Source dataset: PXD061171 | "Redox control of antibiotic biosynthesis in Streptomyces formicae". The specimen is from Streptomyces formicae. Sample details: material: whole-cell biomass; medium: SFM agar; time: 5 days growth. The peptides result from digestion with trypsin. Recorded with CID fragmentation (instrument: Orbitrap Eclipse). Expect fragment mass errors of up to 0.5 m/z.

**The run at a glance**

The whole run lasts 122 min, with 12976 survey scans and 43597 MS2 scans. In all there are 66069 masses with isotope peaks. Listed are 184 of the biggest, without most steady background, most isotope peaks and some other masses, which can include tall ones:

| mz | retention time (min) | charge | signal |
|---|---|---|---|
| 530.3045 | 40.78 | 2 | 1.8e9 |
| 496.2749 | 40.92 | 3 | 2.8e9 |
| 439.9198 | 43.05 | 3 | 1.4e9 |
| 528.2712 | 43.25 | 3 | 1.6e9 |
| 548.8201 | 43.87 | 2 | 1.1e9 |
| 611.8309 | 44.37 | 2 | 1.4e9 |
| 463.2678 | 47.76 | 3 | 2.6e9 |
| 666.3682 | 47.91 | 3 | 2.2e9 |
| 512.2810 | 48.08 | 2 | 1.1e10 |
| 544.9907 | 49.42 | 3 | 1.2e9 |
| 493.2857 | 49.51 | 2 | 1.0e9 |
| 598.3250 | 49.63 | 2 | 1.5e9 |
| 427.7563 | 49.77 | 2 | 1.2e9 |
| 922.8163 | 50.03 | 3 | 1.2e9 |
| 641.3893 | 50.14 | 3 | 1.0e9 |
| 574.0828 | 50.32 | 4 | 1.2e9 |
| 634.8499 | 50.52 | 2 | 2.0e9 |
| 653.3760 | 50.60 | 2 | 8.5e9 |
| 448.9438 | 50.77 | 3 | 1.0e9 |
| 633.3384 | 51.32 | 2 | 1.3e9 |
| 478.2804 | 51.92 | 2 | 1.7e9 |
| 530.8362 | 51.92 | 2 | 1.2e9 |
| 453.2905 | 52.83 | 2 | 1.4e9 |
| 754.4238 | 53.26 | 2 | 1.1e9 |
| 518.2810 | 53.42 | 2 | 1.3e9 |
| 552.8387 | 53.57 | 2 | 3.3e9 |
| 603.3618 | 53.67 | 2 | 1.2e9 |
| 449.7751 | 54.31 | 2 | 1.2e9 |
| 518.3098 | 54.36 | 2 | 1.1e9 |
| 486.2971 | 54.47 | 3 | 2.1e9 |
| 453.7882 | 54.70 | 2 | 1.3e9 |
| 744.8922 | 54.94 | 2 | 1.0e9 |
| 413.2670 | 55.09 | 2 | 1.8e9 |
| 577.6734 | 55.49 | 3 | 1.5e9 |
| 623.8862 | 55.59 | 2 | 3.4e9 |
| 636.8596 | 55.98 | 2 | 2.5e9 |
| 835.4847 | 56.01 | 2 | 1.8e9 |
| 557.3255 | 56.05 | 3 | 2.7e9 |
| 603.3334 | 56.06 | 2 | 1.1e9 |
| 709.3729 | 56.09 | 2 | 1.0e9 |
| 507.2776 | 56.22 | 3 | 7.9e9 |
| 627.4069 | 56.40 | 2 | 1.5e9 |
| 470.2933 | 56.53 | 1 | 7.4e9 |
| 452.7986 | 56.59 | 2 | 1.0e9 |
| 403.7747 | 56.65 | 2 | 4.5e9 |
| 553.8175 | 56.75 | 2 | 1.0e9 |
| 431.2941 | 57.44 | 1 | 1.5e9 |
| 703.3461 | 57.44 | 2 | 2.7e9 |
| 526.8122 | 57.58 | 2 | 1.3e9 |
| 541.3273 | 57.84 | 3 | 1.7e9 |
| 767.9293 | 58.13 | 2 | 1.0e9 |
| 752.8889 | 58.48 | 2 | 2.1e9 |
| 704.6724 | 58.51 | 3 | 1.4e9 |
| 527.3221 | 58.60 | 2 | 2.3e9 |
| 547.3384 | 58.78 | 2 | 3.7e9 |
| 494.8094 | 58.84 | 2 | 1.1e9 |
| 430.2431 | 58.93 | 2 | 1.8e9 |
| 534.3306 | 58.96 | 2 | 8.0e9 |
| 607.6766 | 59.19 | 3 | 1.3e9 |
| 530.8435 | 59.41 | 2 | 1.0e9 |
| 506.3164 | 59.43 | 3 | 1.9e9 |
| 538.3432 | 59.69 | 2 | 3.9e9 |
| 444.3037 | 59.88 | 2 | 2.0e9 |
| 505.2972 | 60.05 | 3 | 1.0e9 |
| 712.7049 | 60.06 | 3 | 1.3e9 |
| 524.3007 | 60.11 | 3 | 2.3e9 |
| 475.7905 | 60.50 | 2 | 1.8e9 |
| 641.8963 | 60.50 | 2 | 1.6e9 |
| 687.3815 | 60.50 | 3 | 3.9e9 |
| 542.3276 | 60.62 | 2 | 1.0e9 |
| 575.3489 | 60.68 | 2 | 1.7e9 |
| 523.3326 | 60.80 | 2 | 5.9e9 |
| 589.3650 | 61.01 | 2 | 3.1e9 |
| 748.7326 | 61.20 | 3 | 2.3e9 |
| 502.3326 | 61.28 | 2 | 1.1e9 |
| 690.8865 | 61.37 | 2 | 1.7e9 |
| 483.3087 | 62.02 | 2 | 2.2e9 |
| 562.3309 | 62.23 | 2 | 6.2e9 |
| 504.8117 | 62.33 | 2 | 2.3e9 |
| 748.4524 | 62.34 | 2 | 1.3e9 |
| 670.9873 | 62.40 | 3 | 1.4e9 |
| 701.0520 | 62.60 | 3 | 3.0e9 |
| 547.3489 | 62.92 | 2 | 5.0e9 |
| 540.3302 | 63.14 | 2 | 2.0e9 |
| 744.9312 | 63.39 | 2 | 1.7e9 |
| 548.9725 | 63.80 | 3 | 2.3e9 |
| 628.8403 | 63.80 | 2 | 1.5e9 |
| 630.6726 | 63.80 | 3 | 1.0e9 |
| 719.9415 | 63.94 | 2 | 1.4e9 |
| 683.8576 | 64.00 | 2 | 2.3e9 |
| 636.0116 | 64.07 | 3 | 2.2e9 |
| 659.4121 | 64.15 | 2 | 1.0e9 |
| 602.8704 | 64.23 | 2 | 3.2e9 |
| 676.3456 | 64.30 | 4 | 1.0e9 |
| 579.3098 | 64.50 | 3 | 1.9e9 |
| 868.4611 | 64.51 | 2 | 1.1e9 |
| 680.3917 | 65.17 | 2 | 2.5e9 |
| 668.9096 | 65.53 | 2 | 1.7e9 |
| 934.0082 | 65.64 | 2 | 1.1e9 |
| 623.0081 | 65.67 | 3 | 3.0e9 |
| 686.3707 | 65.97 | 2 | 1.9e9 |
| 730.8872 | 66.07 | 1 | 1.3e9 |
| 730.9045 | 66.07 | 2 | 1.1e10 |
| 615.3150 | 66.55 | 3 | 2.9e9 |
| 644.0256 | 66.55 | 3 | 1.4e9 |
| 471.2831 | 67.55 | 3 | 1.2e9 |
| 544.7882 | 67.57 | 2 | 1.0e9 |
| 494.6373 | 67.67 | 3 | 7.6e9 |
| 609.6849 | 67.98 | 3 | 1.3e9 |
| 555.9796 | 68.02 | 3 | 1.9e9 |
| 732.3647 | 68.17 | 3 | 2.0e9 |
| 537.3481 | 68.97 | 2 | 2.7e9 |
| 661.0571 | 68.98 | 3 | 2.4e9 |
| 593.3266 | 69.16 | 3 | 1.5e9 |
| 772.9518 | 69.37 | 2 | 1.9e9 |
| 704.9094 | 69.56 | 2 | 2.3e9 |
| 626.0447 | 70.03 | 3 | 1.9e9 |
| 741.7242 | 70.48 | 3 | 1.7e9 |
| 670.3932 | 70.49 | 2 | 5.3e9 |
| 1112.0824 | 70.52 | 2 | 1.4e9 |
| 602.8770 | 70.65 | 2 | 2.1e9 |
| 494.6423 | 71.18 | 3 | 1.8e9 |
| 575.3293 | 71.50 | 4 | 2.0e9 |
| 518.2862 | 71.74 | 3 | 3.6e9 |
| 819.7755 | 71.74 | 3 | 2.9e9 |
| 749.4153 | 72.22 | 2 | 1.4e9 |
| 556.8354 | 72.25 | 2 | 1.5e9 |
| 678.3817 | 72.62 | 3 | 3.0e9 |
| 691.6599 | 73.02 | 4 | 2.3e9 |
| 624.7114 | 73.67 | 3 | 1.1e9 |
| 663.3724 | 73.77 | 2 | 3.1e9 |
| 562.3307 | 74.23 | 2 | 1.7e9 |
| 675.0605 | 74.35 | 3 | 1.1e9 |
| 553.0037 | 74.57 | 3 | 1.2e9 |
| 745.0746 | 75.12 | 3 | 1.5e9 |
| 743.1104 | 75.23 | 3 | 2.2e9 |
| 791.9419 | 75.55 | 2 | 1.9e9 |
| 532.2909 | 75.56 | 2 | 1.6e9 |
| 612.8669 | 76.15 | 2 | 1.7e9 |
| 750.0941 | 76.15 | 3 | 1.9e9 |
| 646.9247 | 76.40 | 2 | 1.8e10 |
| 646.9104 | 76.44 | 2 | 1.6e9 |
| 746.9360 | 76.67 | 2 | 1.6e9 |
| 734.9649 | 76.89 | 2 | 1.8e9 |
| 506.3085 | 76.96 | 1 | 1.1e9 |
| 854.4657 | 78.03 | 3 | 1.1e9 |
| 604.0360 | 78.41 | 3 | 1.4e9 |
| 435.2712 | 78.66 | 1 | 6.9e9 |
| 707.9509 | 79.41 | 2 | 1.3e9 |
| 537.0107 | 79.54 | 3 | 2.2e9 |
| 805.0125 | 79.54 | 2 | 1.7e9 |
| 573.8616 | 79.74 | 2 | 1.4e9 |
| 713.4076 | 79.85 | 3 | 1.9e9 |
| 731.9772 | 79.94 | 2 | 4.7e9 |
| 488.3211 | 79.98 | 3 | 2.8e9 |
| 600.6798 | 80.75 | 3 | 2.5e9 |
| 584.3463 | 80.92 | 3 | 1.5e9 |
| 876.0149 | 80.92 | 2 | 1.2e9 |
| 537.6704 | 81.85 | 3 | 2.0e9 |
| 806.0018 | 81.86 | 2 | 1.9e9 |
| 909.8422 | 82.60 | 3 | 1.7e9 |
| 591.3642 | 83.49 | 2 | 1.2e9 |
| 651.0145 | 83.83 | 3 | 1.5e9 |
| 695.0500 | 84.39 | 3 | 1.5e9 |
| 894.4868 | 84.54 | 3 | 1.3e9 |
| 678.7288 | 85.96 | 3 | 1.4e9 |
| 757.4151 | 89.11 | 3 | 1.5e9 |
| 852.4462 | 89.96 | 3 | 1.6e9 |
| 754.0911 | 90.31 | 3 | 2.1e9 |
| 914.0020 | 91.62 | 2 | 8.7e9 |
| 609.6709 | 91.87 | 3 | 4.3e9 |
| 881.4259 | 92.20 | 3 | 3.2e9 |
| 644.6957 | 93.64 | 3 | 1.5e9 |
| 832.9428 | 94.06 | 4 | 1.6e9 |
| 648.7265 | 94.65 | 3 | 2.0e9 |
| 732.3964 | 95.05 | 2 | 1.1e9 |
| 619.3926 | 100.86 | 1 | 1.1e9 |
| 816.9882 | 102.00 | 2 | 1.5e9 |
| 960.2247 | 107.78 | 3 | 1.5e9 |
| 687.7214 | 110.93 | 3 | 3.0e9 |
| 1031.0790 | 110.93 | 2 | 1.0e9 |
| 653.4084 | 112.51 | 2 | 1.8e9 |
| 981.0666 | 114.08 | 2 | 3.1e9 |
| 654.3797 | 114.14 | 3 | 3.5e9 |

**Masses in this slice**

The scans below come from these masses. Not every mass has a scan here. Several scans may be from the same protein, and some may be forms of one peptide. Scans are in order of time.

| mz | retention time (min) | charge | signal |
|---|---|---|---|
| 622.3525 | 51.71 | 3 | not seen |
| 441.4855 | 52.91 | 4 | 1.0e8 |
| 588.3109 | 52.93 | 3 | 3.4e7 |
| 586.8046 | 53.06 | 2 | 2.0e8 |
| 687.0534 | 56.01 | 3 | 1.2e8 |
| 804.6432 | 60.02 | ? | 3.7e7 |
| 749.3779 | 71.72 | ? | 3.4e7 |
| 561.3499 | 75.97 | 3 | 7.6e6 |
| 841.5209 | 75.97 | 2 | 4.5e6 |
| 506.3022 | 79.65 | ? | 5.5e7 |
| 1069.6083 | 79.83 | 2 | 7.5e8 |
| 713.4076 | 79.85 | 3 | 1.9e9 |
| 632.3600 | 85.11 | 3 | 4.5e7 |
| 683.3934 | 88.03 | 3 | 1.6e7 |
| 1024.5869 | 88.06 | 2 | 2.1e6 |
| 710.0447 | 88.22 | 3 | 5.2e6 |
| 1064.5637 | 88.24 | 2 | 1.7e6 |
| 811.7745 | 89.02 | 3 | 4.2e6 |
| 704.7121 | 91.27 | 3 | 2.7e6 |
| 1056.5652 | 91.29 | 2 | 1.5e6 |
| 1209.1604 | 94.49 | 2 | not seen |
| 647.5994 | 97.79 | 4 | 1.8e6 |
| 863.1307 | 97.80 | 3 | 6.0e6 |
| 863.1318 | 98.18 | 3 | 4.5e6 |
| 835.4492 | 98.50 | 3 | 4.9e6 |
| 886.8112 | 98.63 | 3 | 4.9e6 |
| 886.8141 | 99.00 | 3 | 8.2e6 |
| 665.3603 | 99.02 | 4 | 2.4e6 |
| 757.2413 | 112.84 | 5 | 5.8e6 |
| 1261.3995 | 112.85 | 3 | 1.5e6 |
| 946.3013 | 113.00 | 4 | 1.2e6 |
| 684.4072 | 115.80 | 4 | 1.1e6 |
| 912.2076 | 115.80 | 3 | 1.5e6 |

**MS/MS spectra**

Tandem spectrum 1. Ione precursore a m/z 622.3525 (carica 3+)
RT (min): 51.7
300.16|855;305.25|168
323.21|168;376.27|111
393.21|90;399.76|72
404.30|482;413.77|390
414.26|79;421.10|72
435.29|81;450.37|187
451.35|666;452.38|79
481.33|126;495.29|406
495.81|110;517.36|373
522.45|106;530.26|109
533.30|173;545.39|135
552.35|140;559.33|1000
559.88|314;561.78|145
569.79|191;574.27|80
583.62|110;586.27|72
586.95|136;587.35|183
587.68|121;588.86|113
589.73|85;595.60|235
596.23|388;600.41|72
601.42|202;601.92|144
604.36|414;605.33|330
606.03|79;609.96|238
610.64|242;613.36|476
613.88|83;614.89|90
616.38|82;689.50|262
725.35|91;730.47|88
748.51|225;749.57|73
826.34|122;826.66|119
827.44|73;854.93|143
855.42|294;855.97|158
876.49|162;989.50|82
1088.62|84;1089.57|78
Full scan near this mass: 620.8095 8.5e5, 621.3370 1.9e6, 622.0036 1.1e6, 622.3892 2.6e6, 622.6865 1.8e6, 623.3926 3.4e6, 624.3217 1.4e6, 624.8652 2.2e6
Candidates:
#1 (+304.21)-VVADHYQEPAK(+304.21) (99%)
Source protein: Glycoside hydrolase (KY5_1385c, A0A291Q4G2)
Annotation:
- 376.27: a1
- 393.21: y7 3+
- 404.30: b1
- 413.77: b5 2+
- 451.35: y1
- 452.38: y1 isotope
- 495.29: b6 2+
- 522.45: y2
- 559.33: b7 2+
- 574.27: b3
- 601.42: y3-H2O
- 614.89: b8-H2O 2+
- 689.50: b4
- 730.47: y4-H2O
- 748.51: y4
- 749.57: y4 isotope
- 826.34: b5
- 876.49: y5
- 989.50: b6

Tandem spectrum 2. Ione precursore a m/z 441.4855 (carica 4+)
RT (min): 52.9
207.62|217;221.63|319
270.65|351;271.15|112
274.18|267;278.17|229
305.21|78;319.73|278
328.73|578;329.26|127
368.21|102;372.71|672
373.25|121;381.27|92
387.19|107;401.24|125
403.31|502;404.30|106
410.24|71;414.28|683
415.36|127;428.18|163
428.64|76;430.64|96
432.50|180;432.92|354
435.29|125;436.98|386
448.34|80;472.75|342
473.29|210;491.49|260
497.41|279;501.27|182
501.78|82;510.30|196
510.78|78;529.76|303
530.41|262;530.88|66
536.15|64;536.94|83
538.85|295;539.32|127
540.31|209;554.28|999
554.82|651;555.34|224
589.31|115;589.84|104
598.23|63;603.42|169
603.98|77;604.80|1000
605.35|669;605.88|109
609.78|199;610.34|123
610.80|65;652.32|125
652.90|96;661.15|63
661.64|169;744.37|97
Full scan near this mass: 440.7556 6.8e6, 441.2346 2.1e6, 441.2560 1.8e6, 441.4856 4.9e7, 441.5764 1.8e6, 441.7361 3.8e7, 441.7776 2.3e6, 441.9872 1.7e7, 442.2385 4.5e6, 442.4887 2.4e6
Candidates:
#1 (+304.21)-HLTYAEGFHEVR (99%)
Source protein: Glycoside hydrolase (KY5_1385c, A0A291Q4G2)
Annotation:
- 221.63: b1 2+
- 270.65: y4 2+
- 274.18: y2
- 278.17: b2 2+
- 328.73: b3 2+
- 372.71: y6 2+
- 403.31: y3
- 404.30: y3 isotope
- 410.24: b4 2+
- 414.28: a1
- 472.75: y8 2+
- 510.30: b6 2+
- 538.85: b7 2+
- 540.31: y4
- 554.28: y9 2+
- 604.80: y10 2+
- 661.64: y11 2+
- 744.37: y6

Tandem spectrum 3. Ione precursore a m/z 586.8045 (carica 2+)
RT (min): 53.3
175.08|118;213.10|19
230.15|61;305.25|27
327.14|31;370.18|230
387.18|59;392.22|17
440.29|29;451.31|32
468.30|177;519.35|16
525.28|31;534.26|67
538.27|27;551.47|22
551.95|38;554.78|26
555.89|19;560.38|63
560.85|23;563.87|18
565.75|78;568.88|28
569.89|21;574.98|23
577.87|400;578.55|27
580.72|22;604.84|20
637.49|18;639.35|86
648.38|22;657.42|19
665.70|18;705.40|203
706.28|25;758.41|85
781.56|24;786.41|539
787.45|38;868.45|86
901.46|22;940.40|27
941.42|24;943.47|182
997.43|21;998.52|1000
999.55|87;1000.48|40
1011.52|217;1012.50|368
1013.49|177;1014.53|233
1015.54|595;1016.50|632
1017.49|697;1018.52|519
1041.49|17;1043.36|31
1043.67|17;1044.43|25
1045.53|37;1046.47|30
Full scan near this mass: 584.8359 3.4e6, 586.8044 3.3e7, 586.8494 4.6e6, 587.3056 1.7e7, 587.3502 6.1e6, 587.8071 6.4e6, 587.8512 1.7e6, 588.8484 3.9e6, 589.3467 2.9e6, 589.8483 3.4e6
Candidates:
#1 (+304.21)-YGGGFPDR (90%)
Source protein: Glycoside hydrolase (KY5_1385c, A0A291Q4G2)
Annotation:
- 175.08: y1
- 370.18: y3-NH3
- 387.18: y3
- 440.29: a1
- 468.30: b1
- 525.28: b2
- 534.26: y4
- 577.87: p-H2O 2+
- 639.35: b4
- 648.38: y6
- 705.40: y7
- 706.28: y7 isotope
- 758.41: a5
- 786.41: b5
- 787.45: b5 isotope
- 998.52: b7
- 999.55: b7 isotope

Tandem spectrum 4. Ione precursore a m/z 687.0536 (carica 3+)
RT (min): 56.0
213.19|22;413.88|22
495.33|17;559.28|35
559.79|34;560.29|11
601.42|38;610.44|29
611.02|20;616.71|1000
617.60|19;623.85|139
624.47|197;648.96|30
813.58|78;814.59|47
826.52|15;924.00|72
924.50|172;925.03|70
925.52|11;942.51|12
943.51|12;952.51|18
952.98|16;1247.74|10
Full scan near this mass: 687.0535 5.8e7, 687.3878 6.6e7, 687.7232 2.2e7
Against scan 1, the neutral mass is about 194.10 Da heavier. Shared peaks include scan 1's b5, b5 2+ and b7 2+. Shifted by that mass: scan 1's y4 to 942.51 (y6 here).
Candidates:
#1 (+304.21)-VVADHYQEPAK(+304.21)PP (90%)
Source protein: Glycoside hydrolase (KY5_1385c, A0A291Q4G2)
Annotation:
- 213.19: y2
- 413.88: b5 2+
- 559.28: b7 2+
- 616.71: b11 3+
- 623.85: b8 2+
- 648.96: b12 3+
- 813.58: y5
- 814.59: y5 isotope
- 826.52: b5
- 924.00: b11 2+
- 942.51: y6

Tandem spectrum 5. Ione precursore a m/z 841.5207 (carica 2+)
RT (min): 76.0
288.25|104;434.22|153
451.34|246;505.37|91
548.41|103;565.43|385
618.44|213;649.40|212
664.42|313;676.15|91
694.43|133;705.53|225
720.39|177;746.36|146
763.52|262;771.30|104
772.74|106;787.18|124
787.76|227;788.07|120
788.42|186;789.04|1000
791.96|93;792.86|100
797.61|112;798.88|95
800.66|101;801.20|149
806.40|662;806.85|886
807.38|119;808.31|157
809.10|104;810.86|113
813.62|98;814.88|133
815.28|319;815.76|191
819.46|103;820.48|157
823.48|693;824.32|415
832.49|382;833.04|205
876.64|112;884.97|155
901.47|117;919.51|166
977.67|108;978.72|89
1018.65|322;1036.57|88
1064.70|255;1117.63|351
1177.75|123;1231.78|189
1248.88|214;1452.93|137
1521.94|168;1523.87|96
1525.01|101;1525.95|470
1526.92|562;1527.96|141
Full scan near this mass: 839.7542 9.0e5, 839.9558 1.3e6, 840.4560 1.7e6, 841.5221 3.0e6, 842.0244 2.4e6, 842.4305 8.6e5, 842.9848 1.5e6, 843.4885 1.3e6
Candidates:
#1 (+304.21)-EALSTLVVNK(+304.21) (99%)
Source protein: Chaperonin GroEL (groEL, A0A291QB28)
Annotation:
- 434.22: b1
- 451.34: y1
- 505.37: b2
- 548.41: y2-NH3
- 565.43: y2
- 618.44: b3
- 664.42: y3
- 705.53: b4
- 763.52: y4
- 788.42: b5-H2O
- 806.40: b5
- 832.49: p-H2O 2+
- 876.64: y5
- 919.51: b6
- 977.67: y6
- 1018.65: b7
- 1064.70: y7
- 1117.63: b8
- 1177.75: y8
- 1231.78: b9
- 1248.88: y9

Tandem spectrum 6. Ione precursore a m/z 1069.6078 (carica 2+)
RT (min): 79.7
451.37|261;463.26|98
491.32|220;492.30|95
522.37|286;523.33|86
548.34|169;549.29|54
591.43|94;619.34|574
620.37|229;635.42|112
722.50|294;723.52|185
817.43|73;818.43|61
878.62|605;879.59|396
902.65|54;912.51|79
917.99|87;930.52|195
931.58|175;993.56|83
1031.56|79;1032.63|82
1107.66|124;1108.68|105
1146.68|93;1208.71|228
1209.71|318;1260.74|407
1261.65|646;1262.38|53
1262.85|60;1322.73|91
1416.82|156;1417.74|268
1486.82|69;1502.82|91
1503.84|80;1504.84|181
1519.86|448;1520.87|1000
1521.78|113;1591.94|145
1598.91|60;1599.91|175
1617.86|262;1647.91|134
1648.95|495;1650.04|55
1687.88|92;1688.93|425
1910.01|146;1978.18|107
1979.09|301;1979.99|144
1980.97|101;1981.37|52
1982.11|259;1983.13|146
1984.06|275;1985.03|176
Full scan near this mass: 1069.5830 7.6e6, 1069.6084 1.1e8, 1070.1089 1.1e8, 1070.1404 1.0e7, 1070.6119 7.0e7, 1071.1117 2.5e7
Candidates:
#1 (+304.21)-WGAPTITNDGVSIAK(+304.21) (99%)
Source protein: Chaperonin GroEL (groEL, A0A291QB28)
Annotation:
- 451.37: y1
- 463.26: a1
- 491.32: b1
- 492.30: b1 isotope
- 522.37: y2
- 523.33: y2 isotope
- 548.34: b2
- 549.29: b2 isotope
- 591.43: a3
- 619.34: b3
- 620.37: b3 isotope
- 635.42: y3
- 722.50: y4
- 817.43: b5
- 878.62: y6
- 879.59: y6 isotope
- 902.65: a6
- 912.51: b6-H2O
- 930.52: b6
- 993.56: y7
- 1031.56: b7
- 1107.66: y8
- 1108.68: y8 isotope
- 1208.71: y9
- 1260.74: b9
- 1416.82: b11
- 1486.82: b12-NH3
- 1502.82: y12-NH3
- 1503.84: b12
- 1519.86: y12
- 1598.91: b13-H2O
- 1599.91: b13-NH3
- 1647.91: y14
- 1687.88: b14

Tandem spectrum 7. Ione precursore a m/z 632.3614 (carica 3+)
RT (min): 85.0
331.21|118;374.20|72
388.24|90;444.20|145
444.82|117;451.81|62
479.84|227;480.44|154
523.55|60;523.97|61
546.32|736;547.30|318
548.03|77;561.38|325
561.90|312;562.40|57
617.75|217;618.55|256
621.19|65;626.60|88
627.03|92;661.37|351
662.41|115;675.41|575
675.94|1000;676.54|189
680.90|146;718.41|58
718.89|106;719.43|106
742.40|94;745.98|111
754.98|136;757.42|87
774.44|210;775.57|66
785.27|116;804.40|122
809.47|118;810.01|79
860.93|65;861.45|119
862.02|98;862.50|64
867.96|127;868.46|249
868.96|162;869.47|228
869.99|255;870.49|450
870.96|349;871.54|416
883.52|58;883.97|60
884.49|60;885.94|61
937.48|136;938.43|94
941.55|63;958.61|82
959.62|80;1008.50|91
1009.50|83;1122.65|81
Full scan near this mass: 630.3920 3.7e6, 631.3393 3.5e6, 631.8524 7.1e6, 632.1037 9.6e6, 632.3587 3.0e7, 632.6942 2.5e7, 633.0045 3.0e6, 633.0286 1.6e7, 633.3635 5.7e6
Candidates:
#1 (+304.21)-RAELLAYLDSAVNR (99%)
Source protein: Glycoside hydrolase (KY5_1385c, A0A291Q4G2)
Annotation:
- 331.21: b3 2+ or y6 2+
- 388.24: y3
- 444.20: b5 2+
- 479.84: b6 2+
- 546.32: y5
- 547.30: y5 isotope
- 561.38: y10 2+ or b7 2+
- 617.75: y11 2+ or b8 2+
- 626.60: p-H2O 3+
- 661.37: y6 or b3
- 675.41: b9 2+
- 718.89: b10 2+
- 757.42: b4-NH3 or y7-NH3
- 774.44: y7 or b4
- 861.45: b13 2+
- 937.48: y8
- 938.43: y8 isotope
- 941.55: b6-NH3
- 958.61: b6
- 1008.50: y9

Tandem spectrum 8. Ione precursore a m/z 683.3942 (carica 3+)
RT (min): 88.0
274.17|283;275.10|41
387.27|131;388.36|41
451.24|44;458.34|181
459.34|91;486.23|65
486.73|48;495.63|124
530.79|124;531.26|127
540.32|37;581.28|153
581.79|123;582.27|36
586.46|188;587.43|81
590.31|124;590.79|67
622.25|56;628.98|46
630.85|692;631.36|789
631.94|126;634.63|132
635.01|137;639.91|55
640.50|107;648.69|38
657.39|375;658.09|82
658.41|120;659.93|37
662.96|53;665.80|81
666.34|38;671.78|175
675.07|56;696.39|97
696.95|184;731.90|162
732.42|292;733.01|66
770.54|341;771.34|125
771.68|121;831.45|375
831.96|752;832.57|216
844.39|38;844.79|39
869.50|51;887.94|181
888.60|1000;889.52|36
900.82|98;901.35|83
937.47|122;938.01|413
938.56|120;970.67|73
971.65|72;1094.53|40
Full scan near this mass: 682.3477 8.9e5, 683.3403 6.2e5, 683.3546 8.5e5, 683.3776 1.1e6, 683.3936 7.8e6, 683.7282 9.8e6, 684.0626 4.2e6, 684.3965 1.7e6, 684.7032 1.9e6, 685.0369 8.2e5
Candidates:
#1 (+304.21)-VAGDGTTTATVLAQALVR (99%)
Source protein: Chaperonin GroEL (groEL, A0A291QB28)
Annotation:
- 274.17: y2
- 387.27: y3
- 388.36: y3 isotope
- 458.34: y4
- 530.79: b9-H2O 2+
- 581.28: b10-H2O 2+
- 586.46: y5
- 587.43: y5 isotope
- 590.31: b10 2+
- 630.85: b11-H2O 2+
- 639.91: b11 2+
- 657.39: y6
- 696.39: b12 2+
- 731.90: b13 2+
- 770.54: y7
- 771.34: y7 isotope
- 831.45: b15 2+
- 869.50: y8
- 887.94: b16 2+
- 938.01: b17 2+
- 970.67: y9

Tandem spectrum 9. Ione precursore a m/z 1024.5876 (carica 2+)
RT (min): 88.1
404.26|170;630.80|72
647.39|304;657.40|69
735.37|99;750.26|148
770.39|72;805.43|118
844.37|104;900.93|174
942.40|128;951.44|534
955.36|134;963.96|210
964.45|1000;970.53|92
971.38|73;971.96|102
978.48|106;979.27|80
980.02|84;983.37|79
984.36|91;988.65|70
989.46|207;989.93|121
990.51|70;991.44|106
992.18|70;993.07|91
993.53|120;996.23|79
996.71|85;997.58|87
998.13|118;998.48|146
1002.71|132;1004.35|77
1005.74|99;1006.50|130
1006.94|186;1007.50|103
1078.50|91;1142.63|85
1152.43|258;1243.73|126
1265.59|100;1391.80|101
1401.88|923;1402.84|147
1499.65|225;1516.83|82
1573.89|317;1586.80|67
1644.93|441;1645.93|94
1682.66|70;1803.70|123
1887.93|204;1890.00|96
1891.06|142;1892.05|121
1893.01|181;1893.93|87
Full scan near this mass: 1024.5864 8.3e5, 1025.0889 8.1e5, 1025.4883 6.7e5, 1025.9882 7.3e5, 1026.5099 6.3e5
The same neutral mass as scan 8, at another charge and at about the same time. Recurring here: that scan's y6, y7 and y9.
Candidates:
#1 (+304.21)-VAGDGTTTATVLAQALVR (99%)
Source protein: Chaperonin GroEL (groEL, A0A291QB28)
Annotation:
- 404.26: b1
- 647.39: b4
- 657.40: y6
- 770.39: y7
- 805.43: b6
- 970.53: y9
- 989.46: b8-H2O
- 1078.50: b9
- 1142.63: y11
- 1243.73: y12
- 1391.80: b12
- 1401.88: y14
- 1402.84: y14 isotope
- 1516.83: y15
- 1573.89: y16
- 1644.93: y17
- 1645.93: y17 isotope

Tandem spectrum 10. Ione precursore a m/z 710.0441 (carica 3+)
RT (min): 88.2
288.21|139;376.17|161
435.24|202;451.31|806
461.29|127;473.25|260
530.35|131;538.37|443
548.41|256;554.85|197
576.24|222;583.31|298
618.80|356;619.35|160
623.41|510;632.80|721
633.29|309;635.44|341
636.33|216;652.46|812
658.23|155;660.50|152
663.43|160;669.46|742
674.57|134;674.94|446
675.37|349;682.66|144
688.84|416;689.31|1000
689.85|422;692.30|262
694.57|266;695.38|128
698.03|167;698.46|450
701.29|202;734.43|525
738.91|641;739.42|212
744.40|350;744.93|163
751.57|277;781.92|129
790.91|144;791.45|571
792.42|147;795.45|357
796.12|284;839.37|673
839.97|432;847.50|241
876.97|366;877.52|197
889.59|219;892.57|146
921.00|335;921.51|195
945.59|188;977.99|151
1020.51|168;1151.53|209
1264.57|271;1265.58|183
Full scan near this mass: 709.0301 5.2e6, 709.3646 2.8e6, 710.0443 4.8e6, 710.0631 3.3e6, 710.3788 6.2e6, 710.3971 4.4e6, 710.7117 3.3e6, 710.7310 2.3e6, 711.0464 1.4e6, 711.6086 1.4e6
Candidates:
#1 M(+15.99)EASLDDPYILIVNSK(+304.21) (99%)
Source protein: Chaperonin GroEL (groEL, A0A291QB28)
Annotation:
- 435.24: b4
- 451.31: y1
- 538.37: y2
- 548.41: b5
- 576.24: b10 2+
- 632.80: b11 2+
- 652.46: y3
- 663.43: b6
- 689.31: b12 2+
- 738.91: b13 2+
- 751.57: y4
- 790.91: y11 2+
- 796.12: b14 2+
- 839.37: b15 2+
- 847.50: y12 2+ or y5-NH3
- 1151.53: b10
- 1264.57: b11
- 1265.58: b11 isotope

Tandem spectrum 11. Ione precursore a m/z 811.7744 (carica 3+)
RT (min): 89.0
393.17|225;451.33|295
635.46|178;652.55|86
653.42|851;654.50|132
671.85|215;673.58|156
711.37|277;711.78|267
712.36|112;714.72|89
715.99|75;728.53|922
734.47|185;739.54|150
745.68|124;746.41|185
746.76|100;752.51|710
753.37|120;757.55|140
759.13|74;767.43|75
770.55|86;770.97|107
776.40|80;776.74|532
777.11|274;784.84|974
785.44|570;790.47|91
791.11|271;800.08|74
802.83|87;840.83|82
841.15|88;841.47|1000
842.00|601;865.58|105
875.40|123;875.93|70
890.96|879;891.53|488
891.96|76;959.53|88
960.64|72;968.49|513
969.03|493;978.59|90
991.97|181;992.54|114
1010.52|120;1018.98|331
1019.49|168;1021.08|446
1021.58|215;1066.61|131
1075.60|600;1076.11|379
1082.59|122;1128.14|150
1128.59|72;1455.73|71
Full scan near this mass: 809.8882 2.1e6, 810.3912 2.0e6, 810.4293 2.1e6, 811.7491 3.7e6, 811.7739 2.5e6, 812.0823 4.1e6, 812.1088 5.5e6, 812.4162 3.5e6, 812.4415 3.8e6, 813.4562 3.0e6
Compared with scan 10, this peptide measures about 305.19 Da heavier. The peaks in common include that scan's y1. Moved by the same mass, divided by the ion's charge: that scan's b10 2+ to 728.53, b12 2+ to 841.47.
Candidates:
#1 (+304.21)-M(+15.99)EASLDDPYILIVN(+0.98)SK(+304.21) (98%)
Source protein: Chaperonin GroEL (groEL, A0A291QB28)
Annotation:
- 451.33: y1
- 635.46: y3-H2O
- 652.55: b3
- 653.42: y3
- 654.50: y3 isotope
- 671.85: b9 2+
- 711.37: a4
- 728.53: b10 2+
- 739.54: b4
- 752.51: y4
- 753.37: y4 isotope
- 784.84: b11 2+
- 841.47: b12 2+
- 865.58: y5
- 890.96: b13 2+
- 978.59: y6
- 991.97: b15 2+ or y15 2+
- 1082.59: b7
- 1455.73: b10

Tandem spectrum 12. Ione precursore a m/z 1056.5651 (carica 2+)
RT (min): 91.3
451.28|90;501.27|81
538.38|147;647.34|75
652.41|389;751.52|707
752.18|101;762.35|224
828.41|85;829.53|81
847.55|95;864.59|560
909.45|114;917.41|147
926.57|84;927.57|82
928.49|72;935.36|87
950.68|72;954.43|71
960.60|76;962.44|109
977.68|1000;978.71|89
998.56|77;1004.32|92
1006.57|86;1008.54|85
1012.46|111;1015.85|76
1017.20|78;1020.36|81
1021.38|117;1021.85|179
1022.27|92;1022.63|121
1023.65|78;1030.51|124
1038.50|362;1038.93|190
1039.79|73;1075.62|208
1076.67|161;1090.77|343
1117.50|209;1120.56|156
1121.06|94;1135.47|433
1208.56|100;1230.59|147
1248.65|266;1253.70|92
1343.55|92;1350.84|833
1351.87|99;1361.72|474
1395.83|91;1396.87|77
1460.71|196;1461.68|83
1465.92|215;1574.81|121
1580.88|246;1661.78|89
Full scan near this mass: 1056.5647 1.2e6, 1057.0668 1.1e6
Against scan 10, the neutral mass is about 15.99 Da lighter. The peaks in common include that scan's y1, y2, y3 and y4. Shifted by that mass: scan 10's b6 to 647.34, b10 to 1135.47, b11 to 1248.65.
Candidates:
#1 MEASLDDPYILIVNSK(+304.21) (99%)
Source protein: Chaperonin GroEL (groEL, A0A291QB28)
Annotation:
- 451.28: y1
- 538.38: y2
- 647.34: b6
- 652.41: y3
- 751.52: y4
- 762.35: b7
- 847.55: y5-NH3 or y12 2+
- 864.59: y5
- 926.57: y14 2+
- 960.60: y6-NH3
- 977.68: y6
- 978.71: y6 isotope
- 1090.77: y7
- 1117.50: b10-H2O
- 1135.47: b10
- 1230.59: b11-H2O
- 1248.65: b11
- 1253.70: y8
- 1350.84: y9
- 1351.87: y9 isotope
- 1361.72: b12
- 1460.71: b13
- 1461.68: b13 isotope
- 1465.92: y10
- 1574.81: b14
- 1580.88: y11
- 1661.78: b15

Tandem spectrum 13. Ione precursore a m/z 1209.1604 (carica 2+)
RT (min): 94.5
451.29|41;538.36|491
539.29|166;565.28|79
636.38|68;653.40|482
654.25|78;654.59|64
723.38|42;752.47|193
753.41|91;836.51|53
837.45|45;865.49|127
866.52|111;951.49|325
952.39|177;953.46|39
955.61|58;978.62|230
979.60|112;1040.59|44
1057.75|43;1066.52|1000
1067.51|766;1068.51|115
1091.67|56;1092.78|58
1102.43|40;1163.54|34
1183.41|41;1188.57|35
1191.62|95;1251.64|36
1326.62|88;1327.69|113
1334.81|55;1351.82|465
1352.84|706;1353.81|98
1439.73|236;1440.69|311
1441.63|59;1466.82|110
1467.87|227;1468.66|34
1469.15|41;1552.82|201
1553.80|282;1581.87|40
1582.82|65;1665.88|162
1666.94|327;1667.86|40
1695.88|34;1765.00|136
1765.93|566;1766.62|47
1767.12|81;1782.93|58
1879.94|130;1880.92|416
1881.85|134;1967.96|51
Relative to scan 11, this peptide measures about 16.00 Da lighter. The peaks in common include that scan's y1, y3, y4, y5 and y6. Moved by the same mass: scan 11's b4 to 723.38, b7 to 1066.52, b10 to 1439.73.
Candidates:
#1 (+304.21)-MEASLDDPYILIVN(+0.98)SK(+304.21) (99%)
Source protein: Chaperonin GroEL (groEL, A0A291QB28)
Annotation:
- 451.29: y1
- 538.36: y2
- 539.29: y2 isotope
- 565.28: b2
- 653.40: y3
- 654.25: y3 isotope
- 723.38: b4
- 752.47: y4
- 753.41: y4 isotope
- 836.51: b5
- 865.49: y5
- 951.49: b6
- 952.39: b6 isotope
- 978.62: y6
- 979.60: y6 isotope
- 1066.52: b7
- 1067.51: b7 isotope
- 1091.67: y7
- 1163.54: b8
- 1326.62: b9
- 1334.81: y9-NH3
- 1351.82: y9
- 1439.73: b10
- 1466.82: y10
- 1552.82: b11
- 1581.87: y11
- 1665.88: b12
- 1765.00: b13 or y13-NH3
- 1879.94: b14

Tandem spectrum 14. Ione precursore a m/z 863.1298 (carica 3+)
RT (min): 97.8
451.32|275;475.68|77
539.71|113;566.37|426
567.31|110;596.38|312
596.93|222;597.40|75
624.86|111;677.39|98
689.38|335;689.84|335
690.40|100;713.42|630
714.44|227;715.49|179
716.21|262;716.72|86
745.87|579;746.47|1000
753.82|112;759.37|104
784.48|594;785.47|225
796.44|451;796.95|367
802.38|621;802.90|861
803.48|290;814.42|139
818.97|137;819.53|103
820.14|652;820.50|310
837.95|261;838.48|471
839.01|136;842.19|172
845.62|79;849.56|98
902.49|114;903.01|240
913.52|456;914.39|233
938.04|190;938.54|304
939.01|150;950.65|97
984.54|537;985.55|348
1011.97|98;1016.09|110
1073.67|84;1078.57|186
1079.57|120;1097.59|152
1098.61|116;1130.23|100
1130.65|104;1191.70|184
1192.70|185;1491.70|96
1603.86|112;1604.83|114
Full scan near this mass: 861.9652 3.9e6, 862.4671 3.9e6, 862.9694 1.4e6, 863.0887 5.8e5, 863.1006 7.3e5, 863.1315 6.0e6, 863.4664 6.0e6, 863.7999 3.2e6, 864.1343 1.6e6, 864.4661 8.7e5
Candidates:
#1 (+304.21)-SISAADTQIGELIAEAM(+15.99)DK(+304.21) (99%)
Source protein: Chaperonin GroEL (groEL, A0A291QB28)
Annotation:
- 451.32: y1
- 475.68: b7 2+
- 566.37: y2
- 567.31: y2 isotope
- 596.38: b9 2+
- 624.86: b10 2+
- 689.38: b11 2+
- 713.42: y3
- 714.44: y3 isotope
- 745.87: b12 2+
- 784.48: y4
- 785.47: y4 isotope
- 802.90: b13 2+
- 819.53: y12 2+
- 837.95: b14 2+
- 849.56: b6
- 902.49: b15 2+
- 913.52: y5
- 914.39: y5 isotope
- 938.04: b16 2+
- 950.65: b7
- 984.54: y6
- 985.55: y6 isotope
- 1011.97: b17 2+
- 1078.57: b8
- 1097.59: y7
- 1191.70: b9
- 1192.70: y8-H2O
- 1603.86: b13
- 1604.83: b13 isotope

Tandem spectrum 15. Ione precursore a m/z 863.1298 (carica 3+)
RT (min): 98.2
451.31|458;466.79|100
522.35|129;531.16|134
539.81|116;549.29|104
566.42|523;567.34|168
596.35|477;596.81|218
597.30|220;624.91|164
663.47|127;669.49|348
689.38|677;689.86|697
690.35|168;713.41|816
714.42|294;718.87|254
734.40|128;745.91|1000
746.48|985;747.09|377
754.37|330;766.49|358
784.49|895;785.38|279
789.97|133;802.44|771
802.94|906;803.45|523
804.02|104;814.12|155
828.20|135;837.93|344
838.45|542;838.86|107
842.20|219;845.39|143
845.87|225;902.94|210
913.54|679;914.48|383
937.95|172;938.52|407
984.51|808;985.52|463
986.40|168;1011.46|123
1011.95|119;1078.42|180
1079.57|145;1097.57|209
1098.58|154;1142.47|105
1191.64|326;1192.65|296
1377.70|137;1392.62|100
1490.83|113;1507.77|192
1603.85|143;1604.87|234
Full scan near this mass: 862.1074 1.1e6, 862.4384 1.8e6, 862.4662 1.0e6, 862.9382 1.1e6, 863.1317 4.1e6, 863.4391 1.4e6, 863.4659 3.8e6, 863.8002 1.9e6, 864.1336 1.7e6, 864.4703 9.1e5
Same precursor as scan 14 and at about the same time. Recurring here: scan 14's b16 2+, y1, y2, y3, y4, y5, y6 and y7.
Candidates:
#1 (+304.21)-SISAADTQIGELIAEAM(+15.99)DK(+304.21) (99%)
Source protein: Chaperonin GroEL (groEL, A0A291QB28)
Annotation:
- 451.31: y1
- 549.29: y7 2+ or y2-NH3
- 566.42: y2
- 567.34: y2 isotope
- 596.35: b9 2+
- 624.91: b10 2+
- 663.47: b4
- 689.38: b11 2+
- 713.41: y3
- 714.42: y3 isotope
- 734.40: b5
- 745.91: b12 2+
- 784.49: y4
- 785.38: y4 isotope
- 802.94: b13 2+
- 838.45: b14 2+
- 902.94: b15 2+
- 913.54: y5
- 914.48: y5 isotope
- 937.95: b16 2+
- 984.51: y6
- 985.52: y6 isotope
- 1011.46: b17 2+
- 1097.57: y7
- 1191.64: b9
- 1377.70: b11
- 1490.83: b12
- 1603.85: b13

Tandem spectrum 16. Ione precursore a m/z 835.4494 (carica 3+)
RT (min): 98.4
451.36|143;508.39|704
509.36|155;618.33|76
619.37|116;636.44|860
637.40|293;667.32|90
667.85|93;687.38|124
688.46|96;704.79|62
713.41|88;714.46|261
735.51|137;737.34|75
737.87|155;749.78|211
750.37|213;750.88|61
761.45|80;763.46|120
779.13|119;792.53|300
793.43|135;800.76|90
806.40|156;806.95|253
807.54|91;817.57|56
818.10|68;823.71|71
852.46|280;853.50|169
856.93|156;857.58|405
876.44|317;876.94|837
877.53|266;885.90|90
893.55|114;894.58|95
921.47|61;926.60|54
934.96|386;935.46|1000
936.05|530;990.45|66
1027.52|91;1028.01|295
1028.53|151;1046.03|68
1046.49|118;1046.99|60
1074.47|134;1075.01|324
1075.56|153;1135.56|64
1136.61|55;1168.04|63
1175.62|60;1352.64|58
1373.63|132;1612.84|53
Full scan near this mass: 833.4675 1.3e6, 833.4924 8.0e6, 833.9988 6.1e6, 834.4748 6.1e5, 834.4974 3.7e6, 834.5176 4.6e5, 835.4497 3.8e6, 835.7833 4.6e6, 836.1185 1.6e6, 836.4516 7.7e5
Candidates:
#1 (+304.21)-ASPYEPWSEFLTGVQGK(+304.21) (99%)
Source protein: Glycoside hydrolase (KY5_1385c, A0A291Q4G2)
Annotation:
- 451.36: y1
- 508.39: y2
- 509.36: y2 isotope
- 618.33: y3-H2O
- 619.37: y3-NH3
- 636.44: y3
- 637.40: y3 isotope
- 667.32: b9-H2O 2+
- 735.51: y4
- 749.78: b10 2+
- 792.53: y5
- 793.43: y5 isotope
- 806.40: b11 2+
- 818.10: y12-H2O 2+
- 852.46: b5
- 853.50: b5 isotope
- 856.93: b12 2+
- 876.44: b13-H2O 2+
- 885.90: b13 2+
- 893.55: y6
- 921.47: a6
- 935.46: b14 2+
- 1028.01: b16 2+
- 1135.56: b7
- 1136.61: b7 isotope

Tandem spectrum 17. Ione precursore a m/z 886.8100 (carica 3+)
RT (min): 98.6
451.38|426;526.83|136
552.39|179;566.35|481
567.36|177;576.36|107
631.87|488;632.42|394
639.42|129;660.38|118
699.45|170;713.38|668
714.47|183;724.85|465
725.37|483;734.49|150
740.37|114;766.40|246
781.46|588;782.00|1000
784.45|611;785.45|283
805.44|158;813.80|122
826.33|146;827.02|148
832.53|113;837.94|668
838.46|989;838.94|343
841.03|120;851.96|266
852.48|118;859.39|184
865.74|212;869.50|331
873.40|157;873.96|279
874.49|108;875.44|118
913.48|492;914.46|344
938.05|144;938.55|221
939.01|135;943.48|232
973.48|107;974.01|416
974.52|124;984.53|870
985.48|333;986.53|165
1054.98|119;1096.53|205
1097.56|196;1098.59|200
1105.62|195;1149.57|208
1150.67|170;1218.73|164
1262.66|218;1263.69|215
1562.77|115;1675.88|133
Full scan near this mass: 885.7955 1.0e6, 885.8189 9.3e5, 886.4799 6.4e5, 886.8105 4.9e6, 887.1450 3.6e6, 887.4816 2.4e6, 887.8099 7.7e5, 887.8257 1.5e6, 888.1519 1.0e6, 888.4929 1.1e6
Relative to scan 14, the neutral mass is about 71.04 Da heavier. Shared peaks include scan 14's y1, y2, y3, y4, y5, y6 and y7. Shifted by that mass, divided by the ion's charge: scan 14's b8 to 1149.57 (b9 here), b9 to 1262.66 (b10 here), b9 2+ to 631.87 (b10 2+ here), b10 2+ to 660.38 (b11 2+ here), b11 2+ to 725.37 (b12 2+ here).
Candidates:
#1 (+304.21)-ASISAADTQIGELIAEAM(+15.99)DK(+304.21) (99%)
Source protein: Chaperonin GroEL (groEL, A0A291QB28)
Annotation:
- 451.38: y1
- 566.35: y2
- 567.36: y2 isotope
- 576.36: b3
- 631.87: b10 2+
- 660.38: b11 2+
- 713.38: y3
- 714.47: y3 isotope
- 725.37: b12 2+
- 734.49: b5
- 766.40: y4-H2O
- 781.46: b13 2+
- 784.45: y4
- 785.45: y4 isotope
- 805.44: b6
- 838.46: b14 2+
- 873.96: b15 2+
- 913.48: y5
- 914.46: y5 isotope
- 938.05: b16 2+
- 974.01: b17 2+
- 984.53: y6
- 985.48: y6 isotope
- 1097.56: y7
- 1098.59: y18 2+
- 1149.57: b9
- 1150.67: b9 isotope
- 1262.66: b10
- 1263.69: b10 isotope

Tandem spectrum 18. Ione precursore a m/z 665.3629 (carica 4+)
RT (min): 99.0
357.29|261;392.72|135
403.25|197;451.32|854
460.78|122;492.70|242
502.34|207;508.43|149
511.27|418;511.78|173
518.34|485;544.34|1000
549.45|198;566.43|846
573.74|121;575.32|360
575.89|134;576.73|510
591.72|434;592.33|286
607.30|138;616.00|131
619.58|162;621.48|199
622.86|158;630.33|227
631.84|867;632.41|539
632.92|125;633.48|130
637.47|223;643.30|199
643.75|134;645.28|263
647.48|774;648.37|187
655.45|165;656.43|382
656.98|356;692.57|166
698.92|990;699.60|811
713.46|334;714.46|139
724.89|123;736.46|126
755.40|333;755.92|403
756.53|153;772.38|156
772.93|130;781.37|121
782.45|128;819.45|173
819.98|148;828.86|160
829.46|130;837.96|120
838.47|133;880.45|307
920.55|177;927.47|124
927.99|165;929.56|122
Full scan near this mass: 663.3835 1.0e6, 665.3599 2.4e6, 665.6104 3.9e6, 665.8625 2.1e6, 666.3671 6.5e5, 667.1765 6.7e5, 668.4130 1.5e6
Same neutral mass as scan 17, at another charge and at about the same time. The peaks in common include that scan's b10 2+, b12 2+, b14 2+, y1, y2 and y3.
Candidates:
#1 (+304.21)-ASISAADTQIGELIAEAM(+15.99)DK(+304.21) (90%)
Source protein: Chaperonin GroEL (groEL, A0A291QB28)
Annotation:
- 451.32: y1
- 549.45: y7 2+ or y2-NH3
- 566.43: y2
- 631.84: b10 2+
- 698.92: y10 2+
- 713.46: y3
- 714.46: y3 isotope
- 724.89: b12 2+
- 755.40: y11 2+
- 819.45: y12 2+
- 837.96: b14 2+
- 920.55: b7
- 927.47: y14 2+

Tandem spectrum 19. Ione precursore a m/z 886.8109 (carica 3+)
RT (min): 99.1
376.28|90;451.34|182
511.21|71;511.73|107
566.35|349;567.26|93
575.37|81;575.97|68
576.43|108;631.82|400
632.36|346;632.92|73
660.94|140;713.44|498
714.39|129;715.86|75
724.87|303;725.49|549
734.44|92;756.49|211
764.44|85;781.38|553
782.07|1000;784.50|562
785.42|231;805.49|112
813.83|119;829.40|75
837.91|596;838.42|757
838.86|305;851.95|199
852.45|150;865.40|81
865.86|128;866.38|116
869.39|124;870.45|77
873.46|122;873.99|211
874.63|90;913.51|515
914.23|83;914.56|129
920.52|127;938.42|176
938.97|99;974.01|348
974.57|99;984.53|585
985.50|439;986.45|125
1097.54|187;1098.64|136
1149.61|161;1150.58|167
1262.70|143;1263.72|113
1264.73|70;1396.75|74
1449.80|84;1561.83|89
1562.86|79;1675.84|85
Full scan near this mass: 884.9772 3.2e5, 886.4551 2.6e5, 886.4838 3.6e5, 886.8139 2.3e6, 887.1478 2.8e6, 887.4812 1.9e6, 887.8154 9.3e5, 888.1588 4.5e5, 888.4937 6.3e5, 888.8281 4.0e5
The same precursor as scan 17 and at about the same time. The peaks in common include scan 17's b17 2+, y1, y2, y3, y4, y5, y6 and y7.
Candidates:
#1 (+304.21)-ASISAADTQIGELIAEAM(+15.99)DK(+304.21) (99%)
Source protein: Chaperonin GroEL (groEL, A0A291QB28)
Annotation:
- 376.28: b1
- 451.34: y1
- 511.21: b8 2+
- 566.35: y2
- 567.26: y2 isotope
- 575.37: b9 2+
- 576.43: b3
- 631.82: b10 2+
- 713.44: y3
- 714.39: y3 isotope
- 715.86: b12-H2O 2+
- 724.87: b12 2+
- 734.44: b5
- 781.38: b13 2+
- 784.50: y4
- 785.42: y4 isotope
- 805.49: b6
- 838.42: b14 2+
- 873.46: b15 2+
- 913.51: y5
- 920.52: b7
- 938.42: b16 2+
- 974.01: b17 2+
- 984.53: y6
- 985.50: y6 isotope
- 1097.54: y7
- 1149.61: b9
- 1262.70: b10
- 1263.72: b10 isotope
- 1396.75: y10
- 1561.83: b13
- 1562.86: b13 isotope

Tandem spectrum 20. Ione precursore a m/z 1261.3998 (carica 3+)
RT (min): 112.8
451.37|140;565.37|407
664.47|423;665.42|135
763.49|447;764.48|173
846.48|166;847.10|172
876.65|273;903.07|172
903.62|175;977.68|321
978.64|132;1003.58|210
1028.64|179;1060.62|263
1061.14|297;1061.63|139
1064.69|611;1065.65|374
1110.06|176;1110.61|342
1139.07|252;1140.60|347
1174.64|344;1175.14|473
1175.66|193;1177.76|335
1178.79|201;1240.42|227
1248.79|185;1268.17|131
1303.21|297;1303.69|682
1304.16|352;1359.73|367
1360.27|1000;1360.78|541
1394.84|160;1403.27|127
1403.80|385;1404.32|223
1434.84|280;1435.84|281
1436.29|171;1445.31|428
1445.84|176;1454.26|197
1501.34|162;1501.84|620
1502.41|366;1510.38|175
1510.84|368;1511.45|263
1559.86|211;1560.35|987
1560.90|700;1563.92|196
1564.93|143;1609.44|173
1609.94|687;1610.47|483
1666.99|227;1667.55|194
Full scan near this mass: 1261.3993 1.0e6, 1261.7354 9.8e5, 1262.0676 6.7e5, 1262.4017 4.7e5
Compared with scan 5, the neutral mass is about 2100.15 Da heavier. Recurring here: that scan's y2, y3, y4, y5, y6, y7, y8 and y9.
Candidates:
#1 (+304.21)-VM(+15.99)QSGK(+304.21)PLLIIAEDVEGEALSTLVVNK(+304.21) (98%)
Source protein: Chaperonin GroEL (groEL, A0A291QB28)
Annotation:
- 451.37: y1
- 565.37: y2
- 664.47: y3
- 665.42: y3 isotope
- 763.49: y4
- 764.48: y4 isotope
- 846.48: b10 2+
- 876.65: y5
- 903.07: b11 2+
- 977.68: y6
- 978.64: y6 isotope
- 1003.58: b13 2+
- 1060.62: b14 2+
- 1064.69: y7
- 1065.65: y7 isotope
- 1110.61: b15 2+
- 1175.14: b16 2+
- 1177.76: y8
- 1178.79: y8 isotope
- 1248.79: y9
- 1268.17: b18 2+
- 1303.69: b19 2+
- 1359.73: b20 2+
- 1360.78: y10-NH3
- 1403.27: b21 2+
- 1434.84: y11
- 1435.84: y11 isotope
- 1454.26: b22 2+
- 1501.34: b23-H2O 2+
- 1510.84: b23 2+
- 1560.35: b24 2+
- 1563.92: y12
- 1564.93: y12 isotope
- 1609.44: b25 2+

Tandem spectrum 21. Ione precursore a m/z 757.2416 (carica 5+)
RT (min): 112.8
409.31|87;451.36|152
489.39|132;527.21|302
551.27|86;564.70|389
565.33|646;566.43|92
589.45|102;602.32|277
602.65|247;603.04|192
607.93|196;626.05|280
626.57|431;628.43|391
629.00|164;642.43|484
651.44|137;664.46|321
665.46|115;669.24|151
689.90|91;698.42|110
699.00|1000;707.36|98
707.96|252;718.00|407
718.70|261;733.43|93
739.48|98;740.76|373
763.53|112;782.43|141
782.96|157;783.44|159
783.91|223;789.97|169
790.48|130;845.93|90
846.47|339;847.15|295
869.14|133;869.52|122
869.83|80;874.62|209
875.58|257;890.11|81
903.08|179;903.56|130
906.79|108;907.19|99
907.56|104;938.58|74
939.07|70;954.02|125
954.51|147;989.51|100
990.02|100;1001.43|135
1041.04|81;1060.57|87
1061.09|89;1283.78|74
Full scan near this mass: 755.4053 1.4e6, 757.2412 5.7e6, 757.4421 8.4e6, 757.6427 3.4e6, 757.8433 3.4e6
Same neutral mass as scan 20, at another charge and at about the same time. Recurring here: scan 20's b10 2+, b11 2+, b14 2+, y1, y2, y3 and y4.
Candidates:
#1 (+304.21)-VM(+15.99)QSGK(+304.21)PLLIIAEDVEGEALSTLVVNK(+304.21) (99%)
Source protein: Chaperonin GroEL (groEL, A0A291QB28)
Annotation:
- 451.36: y1
- 489.39: y6 2+
- 551.27: b2
- 565.33: y2
- 566.43: y2 isotope
- 589.45: y8 2+
- 628.43: b6 2+
- 651.44: a3
- 664.46: y3
- 665.46: y3 isotope
- 718.00: y11 2+
- 733.43: b8 2+
- 763.53: y4
- 789.97: b9 2+
- 846.47: b10 2+
- 903.08: b11 2+
- 938.58: b12 2+
- 954.51: y15 2+
- 989.51: y16 2+
- 1061.09: b14 2+

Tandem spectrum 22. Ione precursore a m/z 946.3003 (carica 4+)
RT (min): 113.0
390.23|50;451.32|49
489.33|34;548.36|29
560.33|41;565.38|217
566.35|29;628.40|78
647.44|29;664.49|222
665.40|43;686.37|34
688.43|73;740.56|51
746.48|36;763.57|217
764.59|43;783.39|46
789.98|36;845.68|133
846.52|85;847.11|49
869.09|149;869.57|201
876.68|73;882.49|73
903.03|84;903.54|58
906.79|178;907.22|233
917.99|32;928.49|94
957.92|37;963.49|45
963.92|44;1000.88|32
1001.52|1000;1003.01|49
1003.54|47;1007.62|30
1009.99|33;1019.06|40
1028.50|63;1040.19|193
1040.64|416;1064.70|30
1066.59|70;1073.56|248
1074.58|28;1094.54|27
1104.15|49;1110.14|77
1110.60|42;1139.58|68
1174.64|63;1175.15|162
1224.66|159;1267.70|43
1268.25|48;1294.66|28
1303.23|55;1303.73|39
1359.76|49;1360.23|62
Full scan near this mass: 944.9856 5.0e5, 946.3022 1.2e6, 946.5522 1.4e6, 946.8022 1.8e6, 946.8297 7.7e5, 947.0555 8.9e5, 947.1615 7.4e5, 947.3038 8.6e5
The same neutral mass as scan 21, at another charge and at about the same time. Shared peaks include that scan's b11 2+, y1, y2, y3 and y4.
Candidates:
#1 (+304.21)-VM(+15.99)QSGK(+304.21)PLLIIAEDVEGEALSTLVVNK(+304.21) (99%)
Source protein: Chaperonin GroEL (groEL, A0A291QB28)
Annotation:
- 451.32: y1
- 548.36: y2-NH3
- 565.38: y2
- 566.35: y2 isotope
- 647.44: y3-NH3
- 664.49: y3
- 665.40: y3 isotope
- 746.48: y4-NH3
- 763.57: y4
- 764.59: y4 isotope
- 876.68: y5
- 903.03: b11 2+
- 1040.64: b24 3+
- 1064.70: y7
- 1175.15: b16 2+
- 1303.23: b19 2+

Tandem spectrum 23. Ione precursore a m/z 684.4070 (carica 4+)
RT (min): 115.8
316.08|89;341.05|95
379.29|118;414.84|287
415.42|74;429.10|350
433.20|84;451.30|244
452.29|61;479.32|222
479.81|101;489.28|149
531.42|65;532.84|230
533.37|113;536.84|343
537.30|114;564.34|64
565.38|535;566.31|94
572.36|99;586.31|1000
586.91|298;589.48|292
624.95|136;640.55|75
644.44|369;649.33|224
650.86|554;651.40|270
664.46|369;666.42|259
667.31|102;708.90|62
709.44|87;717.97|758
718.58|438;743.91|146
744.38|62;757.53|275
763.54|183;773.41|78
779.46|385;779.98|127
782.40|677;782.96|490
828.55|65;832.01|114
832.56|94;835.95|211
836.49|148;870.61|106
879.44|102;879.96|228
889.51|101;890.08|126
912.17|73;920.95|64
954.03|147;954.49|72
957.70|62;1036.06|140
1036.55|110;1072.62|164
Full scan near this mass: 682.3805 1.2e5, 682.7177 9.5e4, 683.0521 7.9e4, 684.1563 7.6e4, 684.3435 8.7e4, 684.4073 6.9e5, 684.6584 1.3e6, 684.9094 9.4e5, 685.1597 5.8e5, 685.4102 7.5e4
Compared with scan 5, the neutral mass is about 1052.57 Da heavier. Recurring here: scan 5's y1, y2, y3 and y4.
Candidates:
#1 (+304.21)-LLIIAEDVEGEALSTLVVNK(+304.21) (99%)
Source protein: Chaperonin GroEL (groEL, A0A291QB28)
Annotation:
- 451.30: y1
- 452.29: y1 isotope
- 489.28: y6 2+
- 531.42: b2
- 532.84: y7 2+
- 536.84: b7 2+
- 565.38: y2
- 566.31: y2 isotope
- 589.48: y8 2+
- 624.95: y9 2+
- 644.44: b3
- 650.86: b9 2+
- 664.46: y3
- 708.90: y11-H2O 2+
- 717.97: y11 2+
- 743.91: b11 2+
- 757.53: b4
- 763.54: y4
- 773.41: y12-H2O 2+
- 779.46: b12 2+
- 782.40: y12 2+
- 828.55: b5
- 832.01: y13 2+
- 835.95: b13 2+
- 870.61: b14-H2O 2+
- 879.96: b14 2+
- 889.51: y14 2+
- 920.95: b15-H2O 2+
- 954.03: y15 2+
- 957.70: b6
- 1036.06: b17 2+
- 1072.62: b7

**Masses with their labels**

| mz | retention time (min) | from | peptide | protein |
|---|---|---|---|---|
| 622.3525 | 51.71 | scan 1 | (+304.21)-VVADHYQEPAK(+304.21) | Glycoside hydrolase (A0A291Q4G2) |
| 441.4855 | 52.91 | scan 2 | (+304.21)-HLTYAEGFHEVR | Glycoside hydrolase (A0A291Q4G2) |
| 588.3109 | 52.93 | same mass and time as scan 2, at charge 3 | (+304.21)-HLTYAEGFHEVR | Glycoside hydrolase (A0A291Q4G2) |
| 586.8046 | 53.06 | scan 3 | (+304.21)-YGGGFPDR | Glycoside hydrolase (A0A291Q4G2) |
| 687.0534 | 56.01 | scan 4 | (+304.21)-VVADHYQEPAK(+304.21)PP | Glycoside hydrolase (A0A291Q4G2) |
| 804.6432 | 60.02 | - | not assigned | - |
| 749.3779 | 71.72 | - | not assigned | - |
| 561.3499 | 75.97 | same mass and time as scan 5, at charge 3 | (+304.21)-EALSTLVVNK(+304.21) | groEL |
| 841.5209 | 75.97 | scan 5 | (+304.21)-EALSTLVVNK(+304.21) | groEL |
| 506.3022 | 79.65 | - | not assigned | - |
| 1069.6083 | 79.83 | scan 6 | (+304.21)-WGAPTITNDGVSIAK(+304.21) | groEL |
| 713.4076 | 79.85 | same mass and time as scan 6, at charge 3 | (+304.21)-WGAPTITNDGVSIAK(+304.21) | groEL |
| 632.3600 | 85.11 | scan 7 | (+304.21)-RAELLAYLDSAVNR | Glycoside hydrolase (A0A291Q4G2) |
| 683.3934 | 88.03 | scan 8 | (+304.21)-VAGDGTTTATVLAQALVR | groEL |
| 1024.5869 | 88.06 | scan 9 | (+304.21)-VAGDGTTTATVLAQALVR | groEL |
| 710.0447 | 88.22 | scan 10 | M(+15.99)EASLDDPYILIVNSK(+304.21) | groEL |
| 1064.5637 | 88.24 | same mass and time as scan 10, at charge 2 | M(+15.99)EASLDDPYILIVNSK(+304.21) | groEL |
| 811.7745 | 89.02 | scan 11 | (+304.21)-M(+15.99)EASLDDPYILIVN(+0.98)SK(+304.21) | groEL |
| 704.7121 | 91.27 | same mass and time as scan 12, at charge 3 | MEASLDDPYILIVNSK(+304.21) | groEL |
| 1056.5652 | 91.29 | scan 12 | MEASLDDPYILIVNSK(+304.21) | groEL |
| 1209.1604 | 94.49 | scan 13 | (+304.21)-MEASLDDPYILIVN(+0.98)SK(+304.21) | groEL |
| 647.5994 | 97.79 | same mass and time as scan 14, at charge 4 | (+304.21)-SISAADTQIGELIAEAM(+15.99)DK(+304.21) | groEL |
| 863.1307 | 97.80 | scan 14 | (+304.21)-SISAADTQIGELIAEAM(+15.99)DK(+304.21) | groEL |
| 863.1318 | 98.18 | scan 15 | (+304.21)-SISAADTQIGELIAEAM(+15.99)DK(+304.21) | groEL |
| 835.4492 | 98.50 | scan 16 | (+304.21)-ASPYEPWSEFLTGVQGK(+304.21) | Glycoside hydrolase (A0A291Q4G2) |
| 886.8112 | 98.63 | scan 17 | (+304.21)-ASISAADTQIGELIAEAM(+15.99)DK(+304.21) | groEL |
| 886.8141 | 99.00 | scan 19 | (+304.21)-ASISAADTQIGELIAEAM(+15.99)DK(+304.21) | groEL |
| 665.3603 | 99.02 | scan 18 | (+304.21)-ASISAADTQIGELIAEAM(+15.99)DK(+304.21) | groEL |
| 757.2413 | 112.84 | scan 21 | (+304.21)-VM(+15.99)QSGK(+304.21)PLLIIAEDVEGEALSTLVVNK(+304.21) | groEL |
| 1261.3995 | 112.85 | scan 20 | (+304.21)-VM(+15.99)QSGK(+304.21)PLLIIAEDVEGEALSTLVVNK(+304.21) | groEL |
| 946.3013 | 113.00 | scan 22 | (+304.21)-VM(+15.99)QSGK(+304.21)PLLIIAEDVEGEALSTLVVNK(+304.21) | groEL |
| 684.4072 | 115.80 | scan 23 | (+304.21)-LLIIAEDVEGEALSTLVVNK(+304.21) | groEL |
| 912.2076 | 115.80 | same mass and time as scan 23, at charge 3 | (+304.21)-LLIIAEDVEGEALSTLVVNK(+304.21) | groEL |

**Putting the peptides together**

- Scans 1, 2, 3, 4, 7 and 16: 6 peptides of Glycoside hydrolase (KY5_1385c, A0A291Q4G2). These scans cover residues 65-78, 96-112, 225-232, 366-377 and 398-410 of its 411 residues.
- Scans 5, 6, 8, 9, 10, 11, 12, 13, 14, 15, 17, 18, 19, 20, 21, 22 and 23: 8 peptides of Chaperonin GroEL (groEL, A0A291QB28). These scans cover residues 43-57, 83-100, 147-166, 209-224 and 238-264 of its 541 residues.